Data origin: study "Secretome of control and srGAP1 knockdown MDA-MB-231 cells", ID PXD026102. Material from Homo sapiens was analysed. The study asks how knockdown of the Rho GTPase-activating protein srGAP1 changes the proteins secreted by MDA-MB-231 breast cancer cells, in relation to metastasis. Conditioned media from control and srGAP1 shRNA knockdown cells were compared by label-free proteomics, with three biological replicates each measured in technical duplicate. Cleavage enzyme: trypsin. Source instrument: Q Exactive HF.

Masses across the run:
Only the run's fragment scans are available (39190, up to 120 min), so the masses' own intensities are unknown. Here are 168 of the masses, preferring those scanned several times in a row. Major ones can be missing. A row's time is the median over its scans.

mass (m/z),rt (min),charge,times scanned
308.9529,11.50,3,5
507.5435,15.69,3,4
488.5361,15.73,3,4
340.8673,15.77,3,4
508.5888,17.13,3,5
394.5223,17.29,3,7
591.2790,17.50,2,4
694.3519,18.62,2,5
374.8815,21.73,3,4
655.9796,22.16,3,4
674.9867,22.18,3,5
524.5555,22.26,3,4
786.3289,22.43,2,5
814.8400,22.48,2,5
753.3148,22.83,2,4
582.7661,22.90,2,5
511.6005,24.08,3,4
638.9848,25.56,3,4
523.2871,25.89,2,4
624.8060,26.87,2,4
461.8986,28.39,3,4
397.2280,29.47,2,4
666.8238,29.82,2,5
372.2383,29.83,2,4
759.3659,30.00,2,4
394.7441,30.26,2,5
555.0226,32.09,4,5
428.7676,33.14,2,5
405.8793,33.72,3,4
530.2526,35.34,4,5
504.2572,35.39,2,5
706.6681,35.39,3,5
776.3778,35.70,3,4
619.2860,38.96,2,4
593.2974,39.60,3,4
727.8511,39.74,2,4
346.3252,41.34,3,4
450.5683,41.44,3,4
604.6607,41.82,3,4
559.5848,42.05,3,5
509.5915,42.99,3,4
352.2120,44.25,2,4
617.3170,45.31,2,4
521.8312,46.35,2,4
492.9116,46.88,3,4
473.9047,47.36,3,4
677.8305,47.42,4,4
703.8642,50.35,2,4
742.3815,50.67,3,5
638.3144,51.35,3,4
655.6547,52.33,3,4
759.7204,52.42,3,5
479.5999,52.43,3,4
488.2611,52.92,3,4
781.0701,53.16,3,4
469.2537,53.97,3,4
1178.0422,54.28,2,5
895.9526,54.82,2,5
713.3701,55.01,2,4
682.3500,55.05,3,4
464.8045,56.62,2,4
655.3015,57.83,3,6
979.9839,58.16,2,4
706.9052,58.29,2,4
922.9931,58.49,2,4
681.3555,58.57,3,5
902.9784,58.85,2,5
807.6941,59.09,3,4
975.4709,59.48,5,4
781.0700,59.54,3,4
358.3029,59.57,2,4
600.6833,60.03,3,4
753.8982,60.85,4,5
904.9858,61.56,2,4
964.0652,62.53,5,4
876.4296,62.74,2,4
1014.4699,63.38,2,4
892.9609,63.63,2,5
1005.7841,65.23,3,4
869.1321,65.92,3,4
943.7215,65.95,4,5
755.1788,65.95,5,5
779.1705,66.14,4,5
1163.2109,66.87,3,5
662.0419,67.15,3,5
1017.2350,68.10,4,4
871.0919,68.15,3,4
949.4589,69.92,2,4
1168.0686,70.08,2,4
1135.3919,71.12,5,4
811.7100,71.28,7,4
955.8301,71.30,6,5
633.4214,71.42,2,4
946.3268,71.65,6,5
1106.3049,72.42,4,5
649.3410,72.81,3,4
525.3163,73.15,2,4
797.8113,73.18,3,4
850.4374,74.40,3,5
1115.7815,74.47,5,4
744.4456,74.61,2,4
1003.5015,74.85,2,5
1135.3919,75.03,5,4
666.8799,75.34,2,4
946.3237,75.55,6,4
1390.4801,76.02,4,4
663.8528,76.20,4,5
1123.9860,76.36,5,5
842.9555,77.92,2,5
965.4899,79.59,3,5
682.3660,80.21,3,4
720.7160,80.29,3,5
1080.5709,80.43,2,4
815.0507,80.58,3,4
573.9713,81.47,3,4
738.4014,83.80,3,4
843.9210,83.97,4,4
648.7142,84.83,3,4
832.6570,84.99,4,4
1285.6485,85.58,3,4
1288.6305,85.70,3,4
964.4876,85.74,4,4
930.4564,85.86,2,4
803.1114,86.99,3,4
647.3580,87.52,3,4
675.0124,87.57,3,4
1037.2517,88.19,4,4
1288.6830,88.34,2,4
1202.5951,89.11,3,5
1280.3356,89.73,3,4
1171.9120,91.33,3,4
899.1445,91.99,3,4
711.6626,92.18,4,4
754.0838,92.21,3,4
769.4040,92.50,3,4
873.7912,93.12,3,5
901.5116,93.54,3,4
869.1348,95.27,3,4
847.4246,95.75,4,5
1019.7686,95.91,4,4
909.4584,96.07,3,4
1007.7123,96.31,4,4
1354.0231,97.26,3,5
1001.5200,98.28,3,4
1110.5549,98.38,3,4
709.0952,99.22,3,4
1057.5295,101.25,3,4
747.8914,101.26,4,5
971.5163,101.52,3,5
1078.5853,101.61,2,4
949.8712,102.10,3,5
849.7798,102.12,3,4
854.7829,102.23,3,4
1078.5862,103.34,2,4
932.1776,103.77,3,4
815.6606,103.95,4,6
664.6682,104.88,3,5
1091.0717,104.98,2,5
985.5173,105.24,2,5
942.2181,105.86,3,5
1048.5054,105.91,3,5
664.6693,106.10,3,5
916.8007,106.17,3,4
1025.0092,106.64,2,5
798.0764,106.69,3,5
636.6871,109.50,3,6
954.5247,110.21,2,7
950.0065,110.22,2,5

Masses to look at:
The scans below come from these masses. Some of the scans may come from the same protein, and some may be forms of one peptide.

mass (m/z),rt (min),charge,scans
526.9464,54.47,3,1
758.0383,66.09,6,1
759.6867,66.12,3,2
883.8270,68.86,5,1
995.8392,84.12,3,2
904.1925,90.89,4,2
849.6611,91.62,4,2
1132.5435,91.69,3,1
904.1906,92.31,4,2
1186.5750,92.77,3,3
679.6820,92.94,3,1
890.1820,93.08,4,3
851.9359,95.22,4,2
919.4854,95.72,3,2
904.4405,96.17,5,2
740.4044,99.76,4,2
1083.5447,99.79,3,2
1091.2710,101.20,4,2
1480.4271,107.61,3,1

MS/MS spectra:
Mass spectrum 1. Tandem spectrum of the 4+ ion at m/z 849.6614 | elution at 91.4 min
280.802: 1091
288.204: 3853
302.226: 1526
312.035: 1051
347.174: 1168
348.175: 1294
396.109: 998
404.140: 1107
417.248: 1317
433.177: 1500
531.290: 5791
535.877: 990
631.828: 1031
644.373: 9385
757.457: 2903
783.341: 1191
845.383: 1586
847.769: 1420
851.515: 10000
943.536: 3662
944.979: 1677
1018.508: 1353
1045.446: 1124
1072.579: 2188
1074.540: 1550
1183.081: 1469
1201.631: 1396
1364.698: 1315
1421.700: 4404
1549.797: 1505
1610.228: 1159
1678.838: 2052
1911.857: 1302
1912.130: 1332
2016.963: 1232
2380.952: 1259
Ions assigned:
y_2+ +IR 288.20
y_3+ +E 417.25
y_4+ +N 531.29
y_5+ +L 644.37
y_6+ +L 757.46
y_7+ +W 943.54
y_8+ +E 1072.58
y_9+ +E 1201.63
y_10+ +Y 1364.70
y_11+ +G 1421.70
y_12+ +K 1549.80
y_13+ +E 1678.84
y_17++ 1074.54
y_19++ +GC[Carbamidomethyl] 1183.08
b_4+ 433.18
b_8+ 845.38
y_15-NH3++ 944.98
int(WGC[Carbamidomethyl]) 404.14
Top candidate: MVSDINNAWGC[Carbamidomethyl]LEQVEKGYEEWLLNEIR
Match confidence: secure, 99%
Protein: Alpha-actinin-1 (ACTN1, P12814)

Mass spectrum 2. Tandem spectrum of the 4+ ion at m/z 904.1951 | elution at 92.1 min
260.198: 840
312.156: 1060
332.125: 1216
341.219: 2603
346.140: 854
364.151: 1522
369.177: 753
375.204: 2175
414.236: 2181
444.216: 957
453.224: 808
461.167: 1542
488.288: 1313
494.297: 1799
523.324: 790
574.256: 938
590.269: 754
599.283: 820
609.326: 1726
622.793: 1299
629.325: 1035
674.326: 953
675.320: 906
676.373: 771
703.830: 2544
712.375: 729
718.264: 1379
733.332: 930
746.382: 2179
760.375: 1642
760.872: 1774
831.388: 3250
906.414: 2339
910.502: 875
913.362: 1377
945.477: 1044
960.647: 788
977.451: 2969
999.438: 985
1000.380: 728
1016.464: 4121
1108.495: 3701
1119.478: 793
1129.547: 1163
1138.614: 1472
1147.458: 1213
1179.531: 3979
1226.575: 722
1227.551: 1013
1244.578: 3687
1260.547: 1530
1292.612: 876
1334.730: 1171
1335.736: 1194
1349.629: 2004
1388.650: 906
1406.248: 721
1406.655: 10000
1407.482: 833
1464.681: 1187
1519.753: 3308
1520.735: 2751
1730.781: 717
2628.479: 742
Ions assigned:
y_2+ +LK 260.20
y_4+ +SF 494.30
y_5+ +D 609.33
y_6+ +H 746.38
y_7+ +C[Carbamidomethyl] 906.41
y_8+ +A 977.45
y_9+ +M 1108.50
y_10+ +A 1179.53
y_10++ 590.27
y_11+ +L 1292.61
y_12+ +G 1349.63
y_12++ 675.32
y_13+ +G 1406.66
y_13++ 703.83
y_14+ +I 1519.75
y_14++ 760.38
b_3+ +[Carbamidomethyl]-KLD 414.24
b_5+ +TN 629.33
b_7+ +SD 831.39
b_9+ +GQ 1016.46
b_10+ +L 1129.55
b_11+ +D 1244.58
b_11++ 622.79
y_13-H2O+ 1388.65
b_9-NH3+ 999.44
b_11-H2O+ 1226.58
b_11-NH3+ 1227.55
int(LNL) 341.22
int(FSE-H2O) 346.14
int(FSE) 364.15
int(FLN) 375.20
int(FLNL) 488.29
y_14++ isotope 760.87
Top candidate: [Carbamidomethyl]-KLDTNSDGQLDFSEFLNLIGGLAMAC[Carbamidomethyl]HDSFLK
Match confidence: outside chance, 30%
Not ruled out: KLD[Carbamidomethyl]TNSDGQLDFSEFLNLIGGLAMAC[Carbamidomethyl]HDSFLK, outside chance, 20%; K[Carbamidomethyl]LDTNSDGQLDFSEFLNLIGGLAMAC[Carbamidomethyl]HDSFLK, outside chance, 20%; something else, outside chance, 30%
Protein: Protein S100-A11 (S100A11, P31949), if the peptide is right

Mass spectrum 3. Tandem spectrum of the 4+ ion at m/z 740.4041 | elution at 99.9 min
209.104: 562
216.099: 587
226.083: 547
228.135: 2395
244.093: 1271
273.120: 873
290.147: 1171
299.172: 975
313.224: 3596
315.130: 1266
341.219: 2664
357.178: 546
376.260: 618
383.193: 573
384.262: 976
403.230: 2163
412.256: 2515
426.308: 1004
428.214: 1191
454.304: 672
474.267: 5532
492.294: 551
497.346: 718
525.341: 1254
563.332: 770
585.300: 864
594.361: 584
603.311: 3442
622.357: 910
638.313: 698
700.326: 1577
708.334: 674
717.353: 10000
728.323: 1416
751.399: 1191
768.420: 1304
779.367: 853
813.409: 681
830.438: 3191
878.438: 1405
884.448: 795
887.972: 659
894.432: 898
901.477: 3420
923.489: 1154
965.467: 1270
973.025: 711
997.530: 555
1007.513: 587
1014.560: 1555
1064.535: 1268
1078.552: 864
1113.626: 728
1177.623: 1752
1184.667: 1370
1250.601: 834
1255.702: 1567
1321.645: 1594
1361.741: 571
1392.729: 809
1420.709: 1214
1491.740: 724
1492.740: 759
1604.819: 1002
Ions assigned:
y_2+ +DR 290.15
y_3+ +I 403.23
y_4+ +A 474.27
y_5+ +E 603.31
y_6+ +N 717.35
y_7+ +I 830.44
y_8+ +A 901.48
y_9+ +I 1014.56
y_10+ +V 1113.63
y_11+ +A 1184.67
y_12+ +A 1255.70
b_3+ +IGG 228.14
b_4+ +I 341.22
b_5+ +L 454.30
b_6+ +A 525.34
b_8+ +NE 768.42
b_18++ 887.97
b_19++ +A 923.49
b_20++ +V 973.03
y_2-NH3+ 273.12
y_5-H2O+ 585.30
y_6-NH3+ 700.33
y_7-NH3+ 813.41
y_8-NH3+ 884.45
y_9-NH3+ 997.53
b_7-NH3+ 622.36
b_8-NH3+ 751.40
a_4+ 313.22
a_5+ 426.31
a_6+ 497.35
int(HA) 209.10
int(NE-CO) 216.10
int(NE-H2O) 226.08
int(NE) 244.09
int(LAN) 299.17
int(ANE) 315.13
int(NEL) 357.18
int(ILAN) 412.26
int(LANE) 428.21
Top candidate: IGGILANELSVDEAALHAAVIAINEAIDR
Match confidence: secure, 99%
Protein: Ras GTPase-activating-like protein IQGAP1 (IQGAP1, P46940)

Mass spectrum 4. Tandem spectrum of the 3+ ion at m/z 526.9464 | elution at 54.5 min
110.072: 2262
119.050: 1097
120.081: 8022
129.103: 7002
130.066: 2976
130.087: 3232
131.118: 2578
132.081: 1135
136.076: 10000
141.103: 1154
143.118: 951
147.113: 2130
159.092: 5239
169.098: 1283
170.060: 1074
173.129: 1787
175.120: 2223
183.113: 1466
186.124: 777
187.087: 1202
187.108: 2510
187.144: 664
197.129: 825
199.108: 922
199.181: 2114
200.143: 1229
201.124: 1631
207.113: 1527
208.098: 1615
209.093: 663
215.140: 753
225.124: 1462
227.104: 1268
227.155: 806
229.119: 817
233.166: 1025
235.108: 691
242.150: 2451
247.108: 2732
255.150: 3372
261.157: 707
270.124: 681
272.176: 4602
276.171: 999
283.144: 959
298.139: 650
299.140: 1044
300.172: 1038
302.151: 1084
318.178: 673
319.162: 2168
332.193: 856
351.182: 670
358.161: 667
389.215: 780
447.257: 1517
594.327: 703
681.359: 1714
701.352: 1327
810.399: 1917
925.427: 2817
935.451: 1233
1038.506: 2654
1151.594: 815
Ions assigned:
y_1+ +K 147.11
y_3+ +GD 319.16
y_4+ +K 447.26
y_5+ +F 594.33
y_6+ +S 681.36
y_7+ +E 810.40
y_8+ +D 925.43
y_9+ +L 1038.51
y_10+ +L 1151.59
b_2+ +LQ 242.15
y_1-H2O+ 129.10
y_1-NH3+ 130.09
b_2-NH3+ 225.12
int(LDE) 358.16
imm(F) 120.08
imm(W) 159.09
Top candidate: LQWLLDESFKGDK
Match confidence: secure, 99%
Protein: Endoplasmic reticulum aminopeptidase 1 (ERAP1, Q9NZ08)

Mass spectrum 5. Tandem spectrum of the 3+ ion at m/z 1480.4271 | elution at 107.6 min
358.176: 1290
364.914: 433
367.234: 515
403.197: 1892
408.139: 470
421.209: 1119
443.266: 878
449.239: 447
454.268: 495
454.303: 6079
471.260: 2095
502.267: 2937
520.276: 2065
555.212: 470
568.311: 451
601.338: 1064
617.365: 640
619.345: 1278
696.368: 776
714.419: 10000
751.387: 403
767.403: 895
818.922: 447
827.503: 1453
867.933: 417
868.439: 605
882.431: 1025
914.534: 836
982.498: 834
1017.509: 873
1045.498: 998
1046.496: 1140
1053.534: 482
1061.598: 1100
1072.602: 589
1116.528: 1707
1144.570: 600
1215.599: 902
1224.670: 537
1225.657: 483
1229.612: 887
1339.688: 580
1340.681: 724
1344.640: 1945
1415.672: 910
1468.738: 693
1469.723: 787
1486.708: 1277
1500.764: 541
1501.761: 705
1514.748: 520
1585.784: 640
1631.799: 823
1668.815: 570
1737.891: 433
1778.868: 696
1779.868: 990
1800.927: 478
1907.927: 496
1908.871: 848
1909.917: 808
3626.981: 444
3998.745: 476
Ions assigned:
y_4+ 454.30
y_5+ +Y 617.37
y_6+ +P 714.42
y_7+ +I 827.50
y_8+ +S 914.53
y_9+ +F 1061.60
y_10+ +Y 1224.67
y_11+ +D 1339.69
y_12+ +E 1468.74
y_13+ +Y 1631.80
y_14+ +F 1778.87
b_4+ 449.24
b_5+ +A 520.28
b_6+ +V 619.35
b_10+ 1072.60
b_14+ 1500.76
b_16++ +YA 867.93
b_19++ +LDA 1017.51
b_5-H2O+ 502.27
b_6-H2O+ 601.34
b_9-H2O++ 471.26
b_22-NH3++ 1144.57
int(PYP) 358.18
int(YED) 408.14
int(SVYA) 421.21
int(PDKI) 454.27
int(FYED) 555.21
int(PDKIN) 568.31
int(PDKINQ) 696.37
b_16++ isotope 868.44
y_11+ isotope 1340.68
b_14+ isotope 1501.76
y_14+ isotope 1779.87
Top candidate: VSVYAVPDKINQADYALDAAVTLLEFYEDYFSIPYPLPK as its M+1 isotope
Match confidence: probable, 85%
Not ruled out: VSVYAVPDKIN[Deamidated]QADYALDAAVTLLEFYEDYFSIPYPLPK, outside chance, 10%
Protein: Endoplasmic reticulum aminopeptidase 1 (ERAP1, Q9NZ08)

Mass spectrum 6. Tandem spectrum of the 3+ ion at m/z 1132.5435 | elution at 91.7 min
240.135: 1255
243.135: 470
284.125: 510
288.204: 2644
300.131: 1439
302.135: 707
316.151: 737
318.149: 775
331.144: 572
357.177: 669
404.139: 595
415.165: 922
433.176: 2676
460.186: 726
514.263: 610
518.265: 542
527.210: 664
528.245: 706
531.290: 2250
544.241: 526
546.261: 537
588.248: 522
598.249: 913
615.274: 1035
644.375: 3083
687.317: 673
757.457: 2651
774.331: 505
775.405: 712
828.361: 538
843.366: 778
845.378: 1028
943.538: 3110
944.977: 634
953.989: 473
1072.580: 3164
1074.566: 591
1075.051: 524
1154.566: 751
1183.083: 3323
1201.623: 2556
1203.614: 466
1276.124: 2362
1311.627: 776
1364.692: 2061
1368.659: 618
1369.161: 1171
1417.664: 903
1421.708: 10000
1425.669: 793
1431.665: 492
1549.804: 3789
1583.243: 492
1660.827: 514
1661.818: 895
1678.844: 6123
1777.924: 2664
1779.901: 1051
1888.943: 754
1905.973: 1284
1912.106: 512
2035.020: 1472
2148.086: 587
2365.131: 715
The same neutral mass as scan 1, at another charge and at about the same time. Recurring here: scan 1's y_7+, y_8+, y_9+, y_10+, y_11+, y_12+, y_13+ and y_19++.
Ions assigned:
y_2+ +IR 288.20
y_4+ +NE 531.29
y_5+ +L 644.38
y_6+ +L 757.46
y_7+ +W 943.54
y_8+ +E 1072.58
y_9+ +E 1201.62
y_10+ +Y 1364.69
y_11+ +G 1421.71
y_12+ +K 1549.80
y_12++ 775.41
y_13+ +E 1678.84
y_14+ +V 1777.92
y_15+ +Q 1905.97
y_16+ +E 2035.02
y_17+ +L 2148.09
y_17++ 1074.57
y_18++ +C[Carbamidomethyl] 1154.57
y_19+ +G 2365.13
y_19++ 1183.08
y_20++ +W 1276.12
y_21++ +A 1311.63
y_22++ +N 1368.66
y_23++ +N 1425.67
y_26++ +SDI 1583.24
b_3+ +MVS 318.15
b_4+ +D 433.18
b_5+ +I 546.26
b_8+ +NNA 845.38
y_4-NH3+ 514.26
y_13-H2O+ 1660.83
y_13-NH3+ 1661.82
y_15-NH3+ 1888.94
y_15-NH3++ 944.98
b_4-H2O+ 415.17
b_5-H2O+ 528.25
b_8-NH3+ 828.36
a_5+ 518.27
int(LE) 243.14
int(VSD-H2O) 284.13
int(NNA) 300.13
int(VSD) 302.14
int(SDI) 316.15
int(GC[Carbamidomethyl]L) 331.14
int(EQV) 357.18
int(WGC[Carbamidomethyl]) 404.14
int(GC[Carbamidomethyl]LE) 460.19
y_22++ isotope 1369.16
Top candidate: MVSDINNAWGC[Carbamidomethyl]LEQVEKGYEEWLLNEIR
Match confidence: secure, 99%
Protein: Alpha-actinin-1 (ACTN1, P12814)

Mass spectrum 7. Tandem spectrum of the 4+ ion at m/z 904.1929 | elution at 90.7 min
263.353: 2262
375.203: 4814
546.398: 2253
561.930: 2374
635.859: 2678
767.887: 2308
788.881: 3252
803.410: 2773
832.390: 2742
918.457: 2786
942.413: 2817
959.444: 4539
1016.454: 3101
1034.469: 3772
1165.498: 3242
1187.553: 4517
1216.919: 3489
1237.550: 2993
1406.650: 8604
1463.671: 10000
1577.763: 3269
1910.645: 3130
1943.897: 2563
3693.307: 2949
Ions assigned:
y_6+ 803.41
y_8+ +AC[Carbamidomethyl] 1034.47
y_9+ +M 1165.50
y_12+ +GLA 1406.65
y_13+ +G 1463.67
y_14++ +I 788.88
b_9+ 959.44
b_11+ +LD 1187.55
y_8-H2O+ 1016.45
b_9-NH3+ 942.41
int(FLN) 375.20
Top candidate: KLDTNSDGQLDFSEFLNLIGGLAMAC[Carbamidomethyl]H[Carbamidomethyl]DSFLK
Match confidence: outside chance, 30%
Not ruled out: KLDTNSDGQLDFSEFLNLIGGLAMAC[Carbamidomethyl]HD[Carbamidomethyl]SFLK, outside chance, 5%; something else, favoured, 65%
Protein: Protein S100-A11 (S100A11, P31949), if the peptide is right

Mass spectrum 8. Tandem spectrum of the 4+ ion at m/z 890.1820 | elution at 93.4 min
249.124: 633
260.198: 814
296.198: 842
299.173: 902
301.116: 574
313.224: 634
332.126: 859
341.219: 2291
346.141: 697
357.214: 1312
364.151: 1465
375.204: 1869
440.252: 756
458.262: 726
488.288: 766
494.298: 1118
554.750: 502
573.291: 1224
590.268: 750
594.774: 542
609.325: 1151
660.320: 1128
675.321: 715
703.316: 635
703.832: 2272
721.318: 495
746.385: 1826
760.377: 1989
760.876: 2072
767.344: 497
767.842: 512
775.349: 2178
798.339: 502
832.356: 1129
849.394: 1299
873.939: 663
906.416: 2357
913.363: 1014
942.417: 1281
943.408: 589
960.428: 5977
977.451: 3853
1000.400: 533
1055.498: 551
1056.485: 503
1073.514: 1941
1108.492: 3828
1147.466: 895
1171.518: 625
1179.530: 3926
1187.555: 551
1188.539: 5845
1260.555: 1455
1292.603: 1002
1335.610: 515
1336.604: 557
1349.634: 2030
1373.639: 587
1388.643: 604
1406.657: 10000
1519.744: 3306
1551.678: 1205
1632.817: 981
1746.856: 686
Ions assigned:
y_2+ +LK 260.20
y_4+ +SF 494.30
y_5+ +D 609.33
y_6+ +H 746.39
y_7+ +C[Carbamidomethyl] 906.42
y_8+ +A 977.45
y_9+ +M 1108.49
y_9++ 554.75
y_10+ +A 1179.53
y_10++ 590.27
y_11+ +L 1292.60
y_12+ +G 1349.63
y_12++ 675.32
y_13+ +G 1406.66
y_13++ 703.83
y_14+ +I 1519.74
y_14++ 760.38
y_15+ +L 1632.82
y_16+ +N 1746.86
y_16++ 873.94
b_3+ +KLD 357.21
b_4+ +T 458.26
b_5+ +N[Deamidated] 573.29
b_6+ +S 660.32
b_7+ +D 775.35
b_9+ +GQ 960.43
b_10+ +L 1073.51
b_11+ +D 1188.54
b_11++ 594.77
b_12+ +F 1335.61
b_14+ +SE 1551.68
y_13-H2O+ 1388.64
b_4-H2O+ 440.25
b_9-H2O+ 942.42
b_9-NH3+ 943.41
b_10-H2O+ 1055.50
b_10-NH3+ 1056.49
b_11-NH3+ 1171.52
b_13-NH3++ 703.32
b_14-H2O++ 767.34
int(GQL) 299.17
int(DGQ) 301.12
int(LNL) 341.22
int(FSE-H2O) 346.14
int(FSE) 364.15
int(FLN) 375.20
int(FLNL) 488.29
y_14++ isotope 760.88
b_14-H2O++ isotope 767.84
b_12+ isotope 1336.60
Top candidate: KLDTN[Deamidated]SDGQLDFSEFLNLIGGLAMAC[Carbamidomethyl]HDSFLK
Match confidence: secure, 99%
Protein: Protein S100-A11 (S100A11, P31949)

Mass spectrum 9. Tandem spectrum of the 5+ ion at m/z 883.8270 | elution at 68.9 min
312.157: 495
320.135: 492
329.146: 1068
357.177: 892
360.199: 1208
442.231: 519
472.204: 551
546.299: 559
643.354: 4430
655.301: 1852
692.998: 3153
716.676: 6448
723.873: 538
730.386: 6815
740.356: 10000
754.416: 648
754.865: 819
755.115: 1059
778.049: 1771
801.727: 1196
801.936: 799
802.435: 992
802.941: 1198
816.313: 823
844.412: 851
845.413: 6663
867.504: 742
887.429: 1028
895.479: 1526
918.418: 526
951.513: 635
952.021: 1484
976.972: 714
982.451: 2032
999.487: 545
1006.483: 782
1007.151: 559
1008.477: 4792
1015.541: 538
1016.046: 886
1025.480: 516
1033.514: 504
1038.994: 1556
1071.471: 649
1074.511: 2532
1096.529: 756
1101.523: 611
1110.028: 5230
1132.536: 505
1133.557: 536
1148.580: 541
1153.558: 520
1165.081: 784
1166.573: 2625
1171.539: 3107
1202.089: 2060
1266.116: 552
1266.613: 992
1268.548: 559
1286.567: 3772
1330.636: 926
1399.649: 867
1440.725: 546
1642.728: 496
Ions assigned:
y_3+ +NAR 360.20
y_5+ +SV 546.30
y_6+ +P 643.35
y_7+ +S 730.39
y_8+ +D 845.41
y_9+ +Y 1008.48
y_10+ +Y 1171.54
y_11+ +D 1286.57
y_12+ +L 1399.65
y_14+ +NE 1642.73
b_7+ 816.31
b_10+ +LAA 1071.47
b_16++ 918.42
b_17++ +Q 982.45
b_17+++ 655.30
b_18++ +I 1038.99
b_18+++ 693.00
b_19++ +A 1074.51
b_19+++ 716.68
b_20++ +A 1110.03
b_20+++ 740.36
b_21++ +I 1166.57
b_21+++ 778.05
b_22++ +A 1202.09
b_22+++ 801.73
b_23++ +Q 1266.12
b_23+++ 844.41
b_24++ +E 1330.64
b_24+++ 887.43
y_11-H2O+ 1268.55
b_3-H2O+ 320.14
b_20-NH3++ 1101.52
int(AQE) 329.15
int(VEQ) 357.18
int(EQIA) 442.23
int(NELD) 472.20
b_23++ isotope 1266.61
Top candidate: HEAFESDLAAHQDRVEQIAAIAQELNELDYYDSPSVNAR
Match confidence: secure, 99%
Protein: Alpha-actinin-1 (ACTN1, P12814)

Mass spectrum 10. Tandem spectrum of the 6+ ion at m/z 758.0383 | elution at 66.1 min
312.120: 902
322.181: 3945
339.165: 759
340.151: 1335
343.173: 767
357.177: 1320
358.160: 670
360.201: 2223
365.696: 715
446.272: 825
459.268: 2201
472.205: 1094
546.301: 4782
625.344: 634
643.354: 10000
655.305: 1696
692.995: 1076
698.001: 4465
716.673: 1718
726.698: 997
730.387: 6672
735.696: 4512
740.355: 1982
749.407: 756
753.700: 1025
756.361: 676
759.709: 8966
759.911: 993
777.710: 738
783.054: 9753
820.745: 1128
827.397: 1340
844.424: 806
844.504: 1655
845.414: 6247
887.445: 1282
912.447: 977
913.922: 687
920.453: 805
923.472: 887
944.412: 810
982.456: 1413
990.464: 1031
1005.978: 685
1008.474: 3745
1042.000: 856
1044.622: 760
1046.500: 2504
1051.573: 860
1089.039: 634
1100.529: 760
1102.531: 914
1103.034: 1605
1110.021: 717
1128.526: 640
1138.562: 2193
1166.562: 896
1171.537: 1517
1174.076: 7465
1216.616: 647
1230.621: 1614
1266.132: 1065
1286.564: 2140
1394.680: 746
Relative to scan 9, the neutral mass is about 128.09 Da heavier. The peaks in common include scan 9's y_3+, y_5+, y_6+, y_7+, y_8+, y_9+, y_10+ and y_11+. Moved by the same mass, divided by the ion's charge: scan 9's b_7+ to 944.41 (b_8+ here), b_16++ to 982.46 (b_17++ here), b_17++ to 1046.50 (b_18++ here), b_17+++ to 698.00 (b_18+++ here), b_18++ to 1103.03 (b_19++ here).
Ions assigned:
y_3+ +NAR 360.20
y_4+ +V 459.27
y_5+ +S 546.30
y_6+ +P 643.35
y_6++ 322.18
y_7+ +S 730.39
y_7++ 365.70
y_8+ +D 845.41
y_9+ +Y 1008.47
y_10+ +Y 1171.54
y_11+ +D 1286.56
b_8+ 944.41
b_10+ +LA 1128.53
b_17++ 982.46
b_18++ +Q 1046.50
b_18+++ 698.00
b_19++ +I 1103.03
b_19+++ 735.70
b_20++ +A 1138.56
b_21++ +A 1174.08
b_21+++ 783.05
b_22++ +I 1230.62
b_22+++ 820.75
b_23++ +A 1266.13
b_23+++ 844.42
b_25++ +QE 1394.68
y_3-NH3+ 343.17
y_6-H2O+ 625.34
y_7-NH3++ 357.18
y_8-H2O+ 827.40
y_9-H2O+ 990.46
int(ELD-H2O) 340.15
int(ELD) 358.16
int(NELD) 472.21
Top candidate: KHEAFESDLAAHQDRVEQIAAIAQELNELDYYDSPSVNAR
Match confidence: probable, 90%
Protein: Alpha-actinin-1 (ACTN1, P12814)

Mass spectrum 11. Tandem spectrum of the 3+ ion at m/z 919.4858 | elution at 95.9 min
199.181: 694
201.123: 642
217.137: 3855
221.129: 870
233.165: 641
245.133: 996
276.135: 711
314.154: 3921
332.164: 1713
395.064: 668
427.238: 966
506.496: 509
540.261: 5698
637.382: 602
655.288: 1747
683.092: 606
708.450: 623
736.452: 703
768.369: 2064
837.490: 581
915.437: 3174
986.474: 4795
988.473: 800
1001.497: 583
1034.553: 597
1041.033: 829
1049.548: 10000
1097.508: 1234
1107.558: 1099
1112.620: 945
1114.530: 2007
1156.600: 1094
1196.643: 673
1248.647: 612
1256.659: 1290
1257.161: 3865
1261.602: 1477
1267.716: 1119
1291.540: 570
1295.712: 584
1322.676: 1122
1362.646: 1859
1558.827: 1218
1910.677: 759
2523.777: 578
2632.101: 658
Ions assigned:
y_4+ 540.26
y_5+ +D 655.29
y_6+ +I 768.37
y_7+ +F 915.44
y_8+ +A 986.47
y_9+ +Q 1114.53
y_10+ +F 1261.60
y_11+ +T 1362.65
y_18++ 1049.55
y_20++ +VD 1156.60
y_22++ +SI 1256.66
b_2+ +IM 245.13
b_3+ +S 332.16
b_11+ 1196.64
b_12+ +V 1295.71
y_9-NH3+ 1097.51
y_18-NH3++ 1041.03
b_3-H2O+ 314.15
b_4-H2O+ 427.24
a_2+ 217.14
a_12+ 1267.72
int(SI) 201.12
int(FQ) 276.14
Top candidate: IMSIVDPNRLGVVTFQAFIDFMSR
Match confidence: secure, 99%
Protein: Alpha-actinin-1 (ACTN1, P12814)

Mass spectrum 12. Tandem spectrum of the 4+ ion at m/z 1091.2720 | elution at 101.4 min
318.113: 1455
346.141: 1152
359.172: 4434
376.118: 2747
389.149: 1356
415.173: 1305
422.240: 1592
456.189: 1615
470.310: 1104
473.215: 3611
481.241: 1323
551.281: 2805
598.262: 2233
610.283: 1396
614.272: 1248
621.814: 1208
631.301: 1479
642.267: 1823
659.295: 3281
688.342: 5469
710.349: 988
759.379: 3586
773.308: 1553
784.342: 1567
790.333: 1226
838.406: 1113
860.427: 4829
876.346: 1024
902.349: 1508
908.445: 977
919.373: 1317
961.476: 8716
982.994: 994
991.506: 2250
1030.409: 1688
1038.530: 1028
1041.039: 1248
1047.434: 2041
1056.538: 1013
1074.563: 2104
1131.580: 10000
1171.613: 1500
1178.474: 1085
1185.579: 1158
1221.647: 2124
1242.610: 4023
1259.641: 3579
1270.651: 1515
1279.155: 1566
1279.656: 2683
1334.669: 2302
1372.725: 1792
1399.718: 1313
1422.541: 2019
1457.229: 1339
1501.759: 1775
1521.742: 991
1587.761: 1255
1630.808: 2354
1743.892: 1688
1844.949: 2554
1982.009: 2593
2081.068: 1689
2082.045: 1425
Ions assigned:
y_3+ +QFK 422.24
y_4+ +E 551.28
y_5+ +H 688.34
y_6+ +A 759.38
y_7+ +T 860.43
y_8+ +T 961.48
y_8++ 481.24
y_9+ +L 1074.56
y_10+ +G 1131.58
y_11+ +Q 1259.64
y_12+ +I 1372.73
y_13+ +E 1501.76
y_14+ +E 1630.81
y_15+ +I 1743.89
y_16+ +T 1844.95
y_17+ +H 1982.01
y_17++ 991.51
y_18+ +V 2081.07
y_18++ 1041.04
y_21++ +TFI 1221.65
y_22++ +D 1279.16
y_24++ +LQ 1399.72
y_25++ +D 1457.23
y_11-NH3+ 1242.61
y_11-NH3++ 621.81
y_17-NH3++ 982.99
y_23-NH3++ 1334.67
b_6-NH3+ 598.26
b_7-NH3+ 784.34
int(MEG) 318.11
int(PFN) 359.17
int(MED) 376.12
int(MEGA) 389.15
int(NNW) 415.17
int(PFNN) 473.22
int(PFNNW) 659.30
int(PFNNWM) 790.33
y_22++ isotope 1279.66
Top candidate: AAPFNNWMEGAMEDLQDTFIVHTIEEIQGLTTAHEQFK
Match confidence: secure, 99%
Protein: Alpha-actinin-1 (ACTN1, P12814)

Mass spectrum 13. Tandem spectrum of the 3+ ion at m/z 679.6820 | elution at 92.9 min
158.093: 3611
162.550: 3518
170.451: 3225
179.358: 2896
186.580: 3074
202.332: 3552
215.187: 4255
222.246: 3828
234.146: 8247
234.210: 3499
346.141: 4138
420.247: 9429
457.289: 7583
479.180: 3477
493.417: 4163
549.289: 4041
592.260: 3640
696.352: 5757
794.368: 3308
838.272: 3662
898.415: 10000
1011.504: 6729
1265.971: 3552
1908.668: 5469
Ions assigned:
y_2+ +SK 234.15
y_4+ +SV 420.25
y_5+ +E 549.29
y_6+ +F 696.35
y_8+ +SD 898.42
y_9+ +I 1011.50
y_7-NH3+ 794.37
int(SDFE) 479.18
Top candidate: MSTYLVAFIISDFESVSK
Match confidence: probable, 90%
Protein: Endoplasmic reticulum aminopeptidase 1 (ERAP1, Q9NZ08)

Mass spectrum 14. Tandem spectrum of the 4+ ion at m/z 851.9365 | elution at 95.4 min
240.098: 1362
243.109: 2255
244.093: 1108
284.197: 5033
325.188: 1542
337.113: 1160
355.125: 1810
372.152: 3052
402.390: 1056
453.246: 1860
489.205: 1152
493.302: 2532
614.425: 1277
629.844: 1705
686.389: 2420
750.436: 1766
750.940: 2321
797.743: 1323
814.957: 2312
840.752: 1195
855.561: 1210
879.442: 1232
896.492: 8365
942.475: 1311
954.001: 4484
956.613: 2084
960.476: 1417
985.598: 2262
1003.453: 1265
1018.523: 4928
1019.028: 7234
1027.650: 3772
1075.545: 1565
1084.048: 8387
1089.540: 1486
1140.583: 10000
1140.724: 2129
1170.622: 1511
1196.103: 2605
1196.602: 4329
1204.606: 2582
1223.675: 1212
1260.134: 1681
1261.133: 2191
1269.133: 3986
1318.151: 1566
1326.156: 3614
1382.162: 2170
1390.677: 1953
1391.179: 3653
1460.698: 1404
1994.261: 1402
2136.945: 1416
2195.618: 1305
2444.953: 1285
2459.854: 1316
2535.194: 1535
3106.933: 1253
Ions assigned:
y_7+ 985.60
y_7++ 493.30
y_10++ +ASD 629.84
y_11++ +L 686.39
y_12++ +K 750.44
y_13++ +E 814.96
y_14++ +Y 896.49
y_15++ +D 954.00
y_16++ +E 1018.52
y_17++ +M 1084.05
y_18++ +L 1140.58
y_19++ +Q 1204.61
y_20++ +E 1269.13
y_21++ +N 1326.16
y_22++ +E 1390.68
b_3+ +VLA 284.20
y_9-NH3+ 1170.62
y_19-NH3++ 1196.10
y_20-H2O++ 1260.13
y_22-NH3++ 1382.16
int(NQ) 243.11
int(EN) 244.09
int(NQE) 372.15
y_12++ isotope 750.94
y_16++ isotope 1019.03
y_19-NH3++ isotope 1196.60
y_22++ isotope 1391.18
Top candidate: VLAVNQENEQLMEDYEKLASDLLEWIRR
Match confidence: secure, 99%
Protein: Alpha-actinin-1 (ACTN1, P12814)

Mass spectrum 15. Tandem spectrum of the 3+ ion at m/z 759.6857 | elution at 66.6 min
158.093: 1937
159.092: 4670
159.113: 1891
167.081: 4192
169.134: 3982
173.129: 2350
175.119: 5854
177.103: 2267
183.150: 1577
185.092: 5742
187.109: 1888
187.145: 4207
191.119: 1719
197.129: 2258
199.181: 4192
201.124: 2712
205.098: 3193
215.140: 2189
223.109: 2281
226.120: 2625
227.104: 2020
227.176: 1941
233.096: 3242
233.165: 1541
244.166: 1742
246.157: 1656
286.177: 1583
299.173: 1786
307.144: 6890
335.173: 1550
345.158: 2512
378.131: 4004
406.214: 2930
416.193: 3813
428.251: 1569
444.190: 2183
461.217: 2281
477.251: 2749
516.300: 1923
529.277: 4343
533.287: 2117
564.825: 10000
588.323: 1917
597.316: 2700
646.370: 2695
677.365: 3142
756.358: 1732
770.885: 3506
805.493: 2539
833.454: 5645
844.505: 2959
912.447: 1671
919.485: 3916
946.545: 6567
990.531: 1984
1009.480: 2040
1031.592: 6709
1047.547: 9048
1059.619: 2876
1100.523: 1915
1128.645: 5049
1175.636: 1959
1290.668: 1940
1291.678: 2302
Ions assigned:
y_1+ +R 175.12
y_4+ +NML 533.29
y_5+ +L 646.37
y_7+ +C[Carbamidomethyl]I 919.49
y_8+ +A 990.53
y_9+ +G 1047.55
y_10+ +K 1175.64
y_10++ 588.32
y_11+ +D 1290.67
y_13++ +SY 770.89
y_1-NH3+ 158.09
a_2+ 233.10
y_11+ isotope 1291.68
Top candidate: EMFDDVSYDKGAC[Carbamidomethyl]ILNMLR
Match confidence: secure, 99%
Protein: Endoplasmic reticulum aminopeptidase 1 (ERAP1, Q9NZ08)

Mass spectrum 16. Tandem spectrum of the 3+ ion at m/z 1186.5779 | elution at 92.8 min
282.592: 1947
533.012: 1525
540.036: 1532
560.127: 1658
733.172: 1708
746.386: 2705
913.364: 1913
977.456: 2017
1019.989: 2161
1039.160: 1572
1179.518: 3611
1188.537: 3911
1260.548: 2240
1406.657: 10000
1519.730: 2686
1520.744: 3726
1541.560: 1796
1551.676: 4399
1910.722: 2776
Ions assigned:
y_6+ 746.39
y_8+ +AC[Carbamidomethyl] 977.46
y_10+ +AM 1179.52
y_13+ +GGL 1406.66
y_14+ +I 1519.73
b_11+ 1188.54
b_14+ +FSE 1551.68
b_18++ 1019.99
y_14+ isotope 1520.74
Top candidate: KLDTN[Deamidated]SDGQLDFSEFLNLIGGLAMAC[Carbamidomethyl]HDSFLK
Match confidence: uncertain, 45%
Not ruled out: KLDTNSDGQ[Deamidated]LDFSEFLNLIGGLAMAC[Carbamidomethyl]HDSFLK, outside chance, 5%; something else, uncertain, 50%
Protein: Protein S100-A11 (S100A11, P31949), if the peptide is right

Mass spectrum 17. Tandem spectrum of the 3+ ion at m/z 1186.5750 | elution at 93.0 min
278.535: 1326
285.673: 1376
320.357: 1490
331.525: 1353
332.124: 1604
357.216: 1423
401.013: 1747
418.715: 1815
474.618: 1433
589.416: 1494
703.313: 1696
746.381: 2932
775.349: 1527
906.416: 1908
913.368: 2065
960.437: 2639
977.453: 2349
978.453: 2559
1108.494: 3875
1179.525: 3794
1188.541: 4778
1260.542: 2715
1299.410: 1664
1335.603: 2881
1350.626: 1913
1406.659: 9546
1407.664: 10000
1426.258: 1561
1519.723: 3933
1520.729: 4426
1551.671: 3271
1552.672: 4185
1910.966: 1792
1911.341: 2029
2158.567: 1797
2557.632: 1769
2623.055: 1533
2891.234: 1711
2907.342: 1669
Same neutral mass as scan 8, in a different charge state and at about the same time. Shared peaks include scan 8's b_14+, y_6+, y_7+, y_8+, y_9+, y_10+, y_13+ and y_14+.
Ions assigned:
y_6+ 746.38
y_7+ +C[Carbamidomethyl] 906.42
y_8+ +A 977.45
y_9+ +M 1108.49
y_10+ +A 1179.53
y_13+ +GGL 1406.66
y_14+ +I 1519.72
b_3+ +KLD 357.22
b_7+ 775.35
b_9+ +GQ 960.44
b_11+ +LD 1188.54
b_12+ +F 1335.60
b_14+ +SE 1551.67
b_13-NH3++ 703.31
y_8+ isotope 978.45
y_13+ isotope 1407.66
y_14+ isotope 1520.73
b_14+ isotope 1552.67
Top candidate: KLDTN[Deamidated]SDGQLDFSEFLNLIGGLAMAC[Carbamidomethyl]HDSFLK
Match confidence: favoured, 80%
Not ruled out: something else, outside chance, 20%
Protein: Protein S100-A11 (S100A11, P31949), if the peptide is right

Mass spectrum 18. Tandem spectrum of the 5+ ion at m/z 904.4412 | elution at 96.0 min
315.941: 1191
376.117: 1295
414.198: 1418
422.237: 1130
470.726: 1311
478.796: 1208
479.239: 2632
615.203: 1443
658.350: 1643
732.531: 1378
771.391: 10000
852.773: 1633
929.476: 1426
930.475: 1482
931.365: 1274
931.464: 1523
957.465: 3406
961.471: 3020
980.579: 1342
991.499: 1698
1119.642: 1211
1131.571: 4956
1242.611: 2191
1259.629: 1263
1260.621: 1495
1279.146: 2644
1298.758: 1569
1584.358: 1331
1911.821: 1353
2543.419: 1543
Relative to scan 12, the neutral mass is about 156.11 Da heavier. Recurring here: that scan's y_3+, y_8+, y_10+, y_11+, y_17++ and y_22++.
Ions assigned:
y_3+ +QFK 422.24
y_8+ 961.47
y_10+ +GL 1131.57
y_11+ +Q 1259.63
y_17++ 991.50
y_22++ 1279.15
b_7+ 771.39
b_8+ +W 957.47
b_8++ 479.24
y_11-NH3+ 1242.61
b_8-NH3++ 470.73
a_8+ 929.48
int(MED) 376.12
a_8+ isotope 930.48
Top candidate: RAAPFNNWMEGAMEDLQDTFIVHTIEEIQGLTTAHEQFK
Match confidence: uncertain, 60%
Not ruled out: something else, uncertain, 40%
Protein: Alpha-actinin-1 (ACTN1, P12814), if the peptide is right

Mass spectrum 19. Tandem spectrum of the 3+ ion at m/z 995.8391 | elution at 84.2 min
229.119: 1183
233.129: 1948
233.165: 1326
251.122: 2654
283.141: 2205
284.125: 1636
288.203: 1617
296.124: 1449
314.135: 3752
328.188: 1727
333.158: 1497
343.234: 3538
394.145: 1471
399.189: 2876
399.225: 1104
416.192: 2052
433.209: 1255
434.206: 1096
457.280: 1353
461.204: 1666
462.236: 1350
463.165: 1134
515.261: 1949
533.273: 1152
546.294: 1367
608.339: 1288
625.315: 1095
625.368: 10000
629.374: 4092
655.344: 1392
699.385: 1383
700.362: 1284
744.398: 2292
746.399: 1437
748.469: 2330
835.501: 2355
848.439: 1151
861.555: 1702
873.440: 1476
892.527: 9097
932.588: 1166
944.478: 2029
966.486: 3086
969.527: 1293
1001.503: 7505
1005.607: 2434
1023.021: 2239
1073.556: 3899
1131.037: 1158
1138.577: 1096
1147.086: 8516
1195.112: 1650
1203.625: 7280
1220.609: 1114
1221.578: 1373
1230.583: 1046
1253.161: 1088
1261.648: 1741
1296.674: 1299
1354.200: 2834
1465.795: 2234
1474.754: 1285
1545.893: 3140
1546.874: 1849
Ions assigned:
y_2+ +LR 288.20
y_12++ 746.40
y_15++ +YNY 966.49
y_16++ +L 1023.02
y_17++ +T 1073.56
y_18++ +F 1147.09
y_19++ +I 1203.63
y_20++ +V 1253.16
y_21++ +S 1296.67
y_22++ +D 1354.20
b_3+ +FMD 394.15
y_12-NH3+ 1474.75
y_18-NH3++ 1138.58
y_19-NH3++ 1195.11
b_4-H2O+ 463.17
a_2+ 251.12
Top candidate: FMDSVIFTLYNYASNQREEYLLLR
Match confidence: probable, 90%
Protein: Ras GTPase-activating-like protein IQGAP1 (IQGAP1, P46940)

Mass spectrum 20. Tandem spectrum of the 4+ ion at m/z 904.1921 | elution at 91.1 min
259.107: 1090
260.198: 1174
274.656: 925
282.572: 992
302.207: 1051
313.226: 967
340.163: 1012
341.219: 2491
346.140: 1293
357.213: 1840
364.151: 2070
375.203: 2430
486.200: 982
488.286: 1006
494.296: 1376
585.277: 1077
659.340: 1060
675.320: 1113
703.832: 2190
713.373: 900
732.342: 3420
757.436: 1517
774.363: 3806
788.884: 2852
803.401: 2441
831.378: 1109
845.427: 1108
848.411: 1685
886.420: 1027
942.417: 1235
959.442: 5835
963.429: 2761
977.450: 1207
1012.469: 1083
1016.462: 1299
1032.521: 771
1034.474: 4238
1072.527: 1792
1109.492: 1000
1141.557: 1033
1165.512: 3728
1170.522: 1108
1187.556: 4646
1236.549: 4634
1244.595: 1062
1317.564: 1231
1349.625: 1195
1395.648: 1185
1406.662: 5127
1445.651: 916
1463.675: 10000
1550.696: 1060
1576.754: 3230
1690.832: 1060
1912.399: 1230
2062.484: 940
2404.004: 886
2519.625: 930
Against scan 8, the neutral mass is about 56.04 Da heavier. Shared peaks include scan 8's b_3+, y_2+ and y_4+. Moved by the same mass: that scan's b_7+ to 831.38 (b_8+ here).
Ions assigned:
y_2+ +LK 260.20
y_4+ +SF 494.30
y_6+ +H[Carbamidomethyl]D 803.40
y_7+ +C[Carbamidomethyl] 963.43
y_8+ +A 1034.47
y_9+ +M 1165.51
y_10+ +A 1236.55
y_11+ +L 1349.63
y_11++ 675.32
y_12+ +G 1406.66
y_12++ 703.83
y_13+ +G 1463.68
y_13++ 732.34
y_14+ +I 1576.75
y_14++ 788.88
y_15++ +L 845.43
y_18++ +FLN 1032.52
b_3+ +KLD 357.21
b_6+ +TNS 659.34
b_7+ +D 774.36
b_8+ +G 831.38
b_9+ +Q 959.44
b_10+ +L 1072.53
b_11+ +D 1187.56
b_14+ +FSE 1550.70
y_8-H2O+ 1016.46
b_9-NH3+ 942.42
b_11-NH3+ 1170.52
b_11-H2O++ 585.28
int(LNL) 341.22
int(FSE-H2O) 346.14
int(FSE) 364.15
int(FLN) 375.20
int(FLNL) 488.29
Top candidate: KLDTNSDGQLDFSEFLNLIGGLAMAC[Carbamidomethyl]H[Carbamidomethyl]DSFLK
Match confidence: uncertain, 60%
Not ruled out: KLDTNSDGQLDFSEFLNLIGGLAMAC[Carbamidomethyl]HD[Carbamidomethyl]SFLK, outside chance, 15%; something else, outside chance, 25%
Protein: Protein S100-A11 (S100A11, P31949), if the peptide is right

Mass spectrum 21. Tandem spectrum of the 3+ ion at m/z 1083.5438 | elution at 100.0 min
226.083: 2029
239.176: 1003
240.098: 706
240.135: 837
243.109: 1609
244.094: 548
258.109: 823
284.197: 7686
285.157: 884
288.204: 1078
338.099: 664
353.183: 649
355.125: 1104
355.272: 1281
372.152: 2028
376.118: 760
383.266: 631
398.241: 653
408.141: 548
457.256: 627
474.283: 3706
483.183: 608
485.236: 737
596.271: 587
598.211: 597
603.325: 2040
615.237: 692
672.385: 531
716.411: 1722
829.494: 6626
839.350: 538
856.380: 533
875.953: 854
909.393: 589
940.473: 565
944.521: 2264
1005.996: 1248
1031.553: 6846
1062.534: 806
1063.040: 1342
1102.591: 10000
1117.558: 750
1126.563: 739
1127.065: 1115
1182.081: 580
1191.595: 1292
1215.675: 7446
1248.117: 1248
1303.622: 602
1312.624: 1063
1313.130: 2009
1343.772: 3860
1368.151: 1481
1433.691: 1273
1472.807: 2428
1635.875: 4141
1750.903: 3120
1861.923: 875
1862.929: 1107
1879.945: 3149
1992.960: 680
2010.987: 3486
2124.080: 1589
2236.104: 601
Relative to scan 14, this peptide measures about 156.11 Da lighter. Recurring here: scan 14's b_3+. Moved by the same mass, divided by the ion's charge: scan 14's y_7+ to 829.49 (y_6+ here), y_12++ to 672.39 (y_11++ here), y_15++ to 875.95 (y_14++ here), y_16++ to 940.47 (y_15++ here), y_17++ to 1006.00 (y_16++ here).
Ions assigned:
y_2+ +IR 288.20
y_3+ +W 474.28
y_4+ +E 603.33
y_5+ +L 716.41
y_6+ +L 829.49
y_7+ +D 944.52
y_8+ +S 1031.55
y_9+ +A 1102.59
y_10+ +L 1215.68
y_11+ +K 1343.77
y_11++ 672.39
y_12+ +E 1472.81
y_13+ +Y 1635.88
y_14+ +D 1750.90
y_14++ 875.95
y_15+ +E 1879.95
y_15++ 940.47
y_16+ +M 2010.99
y_16++ 1006.00
y_17+ +L 2124.08
y_17++ 1062.53
y_18++ +Q 1126.56
y_20++ +NE 1248.12
y_21++ +E 1312.62
y_23++ +NQ 1433.69
b_3+ +VLA 284.20
b_4+ +V 383.27
y_3-NH3+ 457.26
y_15-H2O+ 1861.92
y_15-NH3+ 1862.93
y_16-H2O+ 1992.96
y_18-H2O++ 1117.56
y_19-H2O++ 1182.08
y_21-H2O++ 1303.62
y_22-NH3++ 1368.15
a_4+ 355.27
int(EN-H2O) 226.08
int(QE-H2O) 240.10
int(NQ) 243.11
int(EN) 244.09
int(QE) 258.11
int(AVN) 285.16
int(NQE) 372.15
int(MED) 376.12
int(LAVN) 398.24
int(EDY) 408.14
int(NEQL) 485.24
y_17++ isotope 1063.04
y_18++ isotope 1127.07
y_21++ isotope 1313.13
Top candidate: VLAVNQENEQLMEDYEKLASDLLEWIR
Match confidence: secure, 99%
Protein: Alpha-actinin-1 (ACTN1, P12814)

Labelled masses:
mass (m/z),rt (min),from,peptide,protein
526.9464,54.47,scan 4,LQWLLDESFKGDK,ERAP1
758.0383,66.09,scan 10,KHEAFESDLAAHQDRVEQIAAIAQELNELDYYDSPSVNAR,ACTN1
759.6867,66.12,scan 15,EMFDDVSYDKGAC[Carbamidomethyl]ILNMLR,ERAP1
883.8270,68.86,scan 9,HEAFESDLAAHQDRVEQIAAIAQELNELDYYDSPSVNAR,ACTN1
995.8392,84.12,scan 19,FMDSVIFTLYNYASNQREEYLLLR,IQGAP1
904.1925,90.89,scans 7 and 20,KLDTNSDGQLDFSEFLNLIGGLAMAC[Carbamidomethyl]H[Carbamidomethyl]DSFLK (uncertain),"S100A11, if the peptide is right"
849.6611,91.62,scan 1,MVSDINNAWGC[Carbamidomethyl]LEQVEKGYEEWLLNEIR,ACTN1
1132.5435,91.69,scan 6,MVSDINNAWGC[Carbamidomethyl]LEQVEKGYEEWLLNEIR,ACTN1
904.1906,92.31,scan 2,[Carbamidomethyl]-KLDTNSDGQLDFSEFLNLIGGLAMAC[Carbamidomethyl]HDSFLK (only a guess),"S100A11, if the peptide is right"
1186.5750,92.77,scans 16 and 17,KLDTN[Deamidated]SDGQLDFSEFLNLIGGLAMAC[Carbamidomethyl]HDSFLK (uncertain),"S100A11, if the peptide is right"
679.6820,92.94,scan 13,MSTYLVAFIISDFESVSK,ERAP1
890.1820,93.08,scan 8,KLDTN[Deamidated]SDGQLDFSEFLNLIGGLAMAC[Carbamidomethyl]HDSFLK,S100A11
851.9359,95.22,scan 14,VLAVNQENEQLMEDYEKLASDLLEWIRR,ACTN1
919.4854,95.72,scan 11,IMSIVDPNRLGVVTFQAFIDFMSR,ACTN1
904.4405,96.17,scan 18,RAAPFNNWMEGAMEDLQDTFIVHTIEEIQGLTTAHEQFK (uncertain),"ACTN1, if the peptide is right"
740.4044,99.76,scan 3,IGGILANELSVDEAALHAAVIAINEAIDR,IQGAP1
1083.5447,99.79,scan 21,VLAVNQENEQLMEDYEKLASDLLEWIR,ACTN1
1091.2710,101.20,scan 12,AAPFNNWMEGAMEDLQDTFIVHTIEEIQGLTTAHEQFK,ACTN1
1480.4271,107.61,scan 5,VSVYAVPDKINQADYALDAAVTLLEFYEDYFSIPYPLPK as its M+1 isotope,ERAP1

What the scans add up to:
- Scans 1, 6, 9, 10, 11, 12, 14 and 21: 7 peptides of Alpha-actinin-1 (ACTN1, P12814). These scans cover residues 265-292, 360-387, 436-475, 518-555 and 795-818 of its 892 residues. Scan 18 may belong here too.
- Scans 3 and 19: 2 peptides of Ras GTPase-activating-like protein IQGAP1 (IQGAP1, P46940). These scans cover residues 202-230 and 1001-1024 of its 1657 residues.
- Scans 4, 5, 13 and 15: 4 peptides of Endoplasmic reticulum aminopeptidase 1 (ERAP1, Q9NZ08). These scans cover residues 242-259, 267-305, 431-449 and 814-826 of its 941 residues.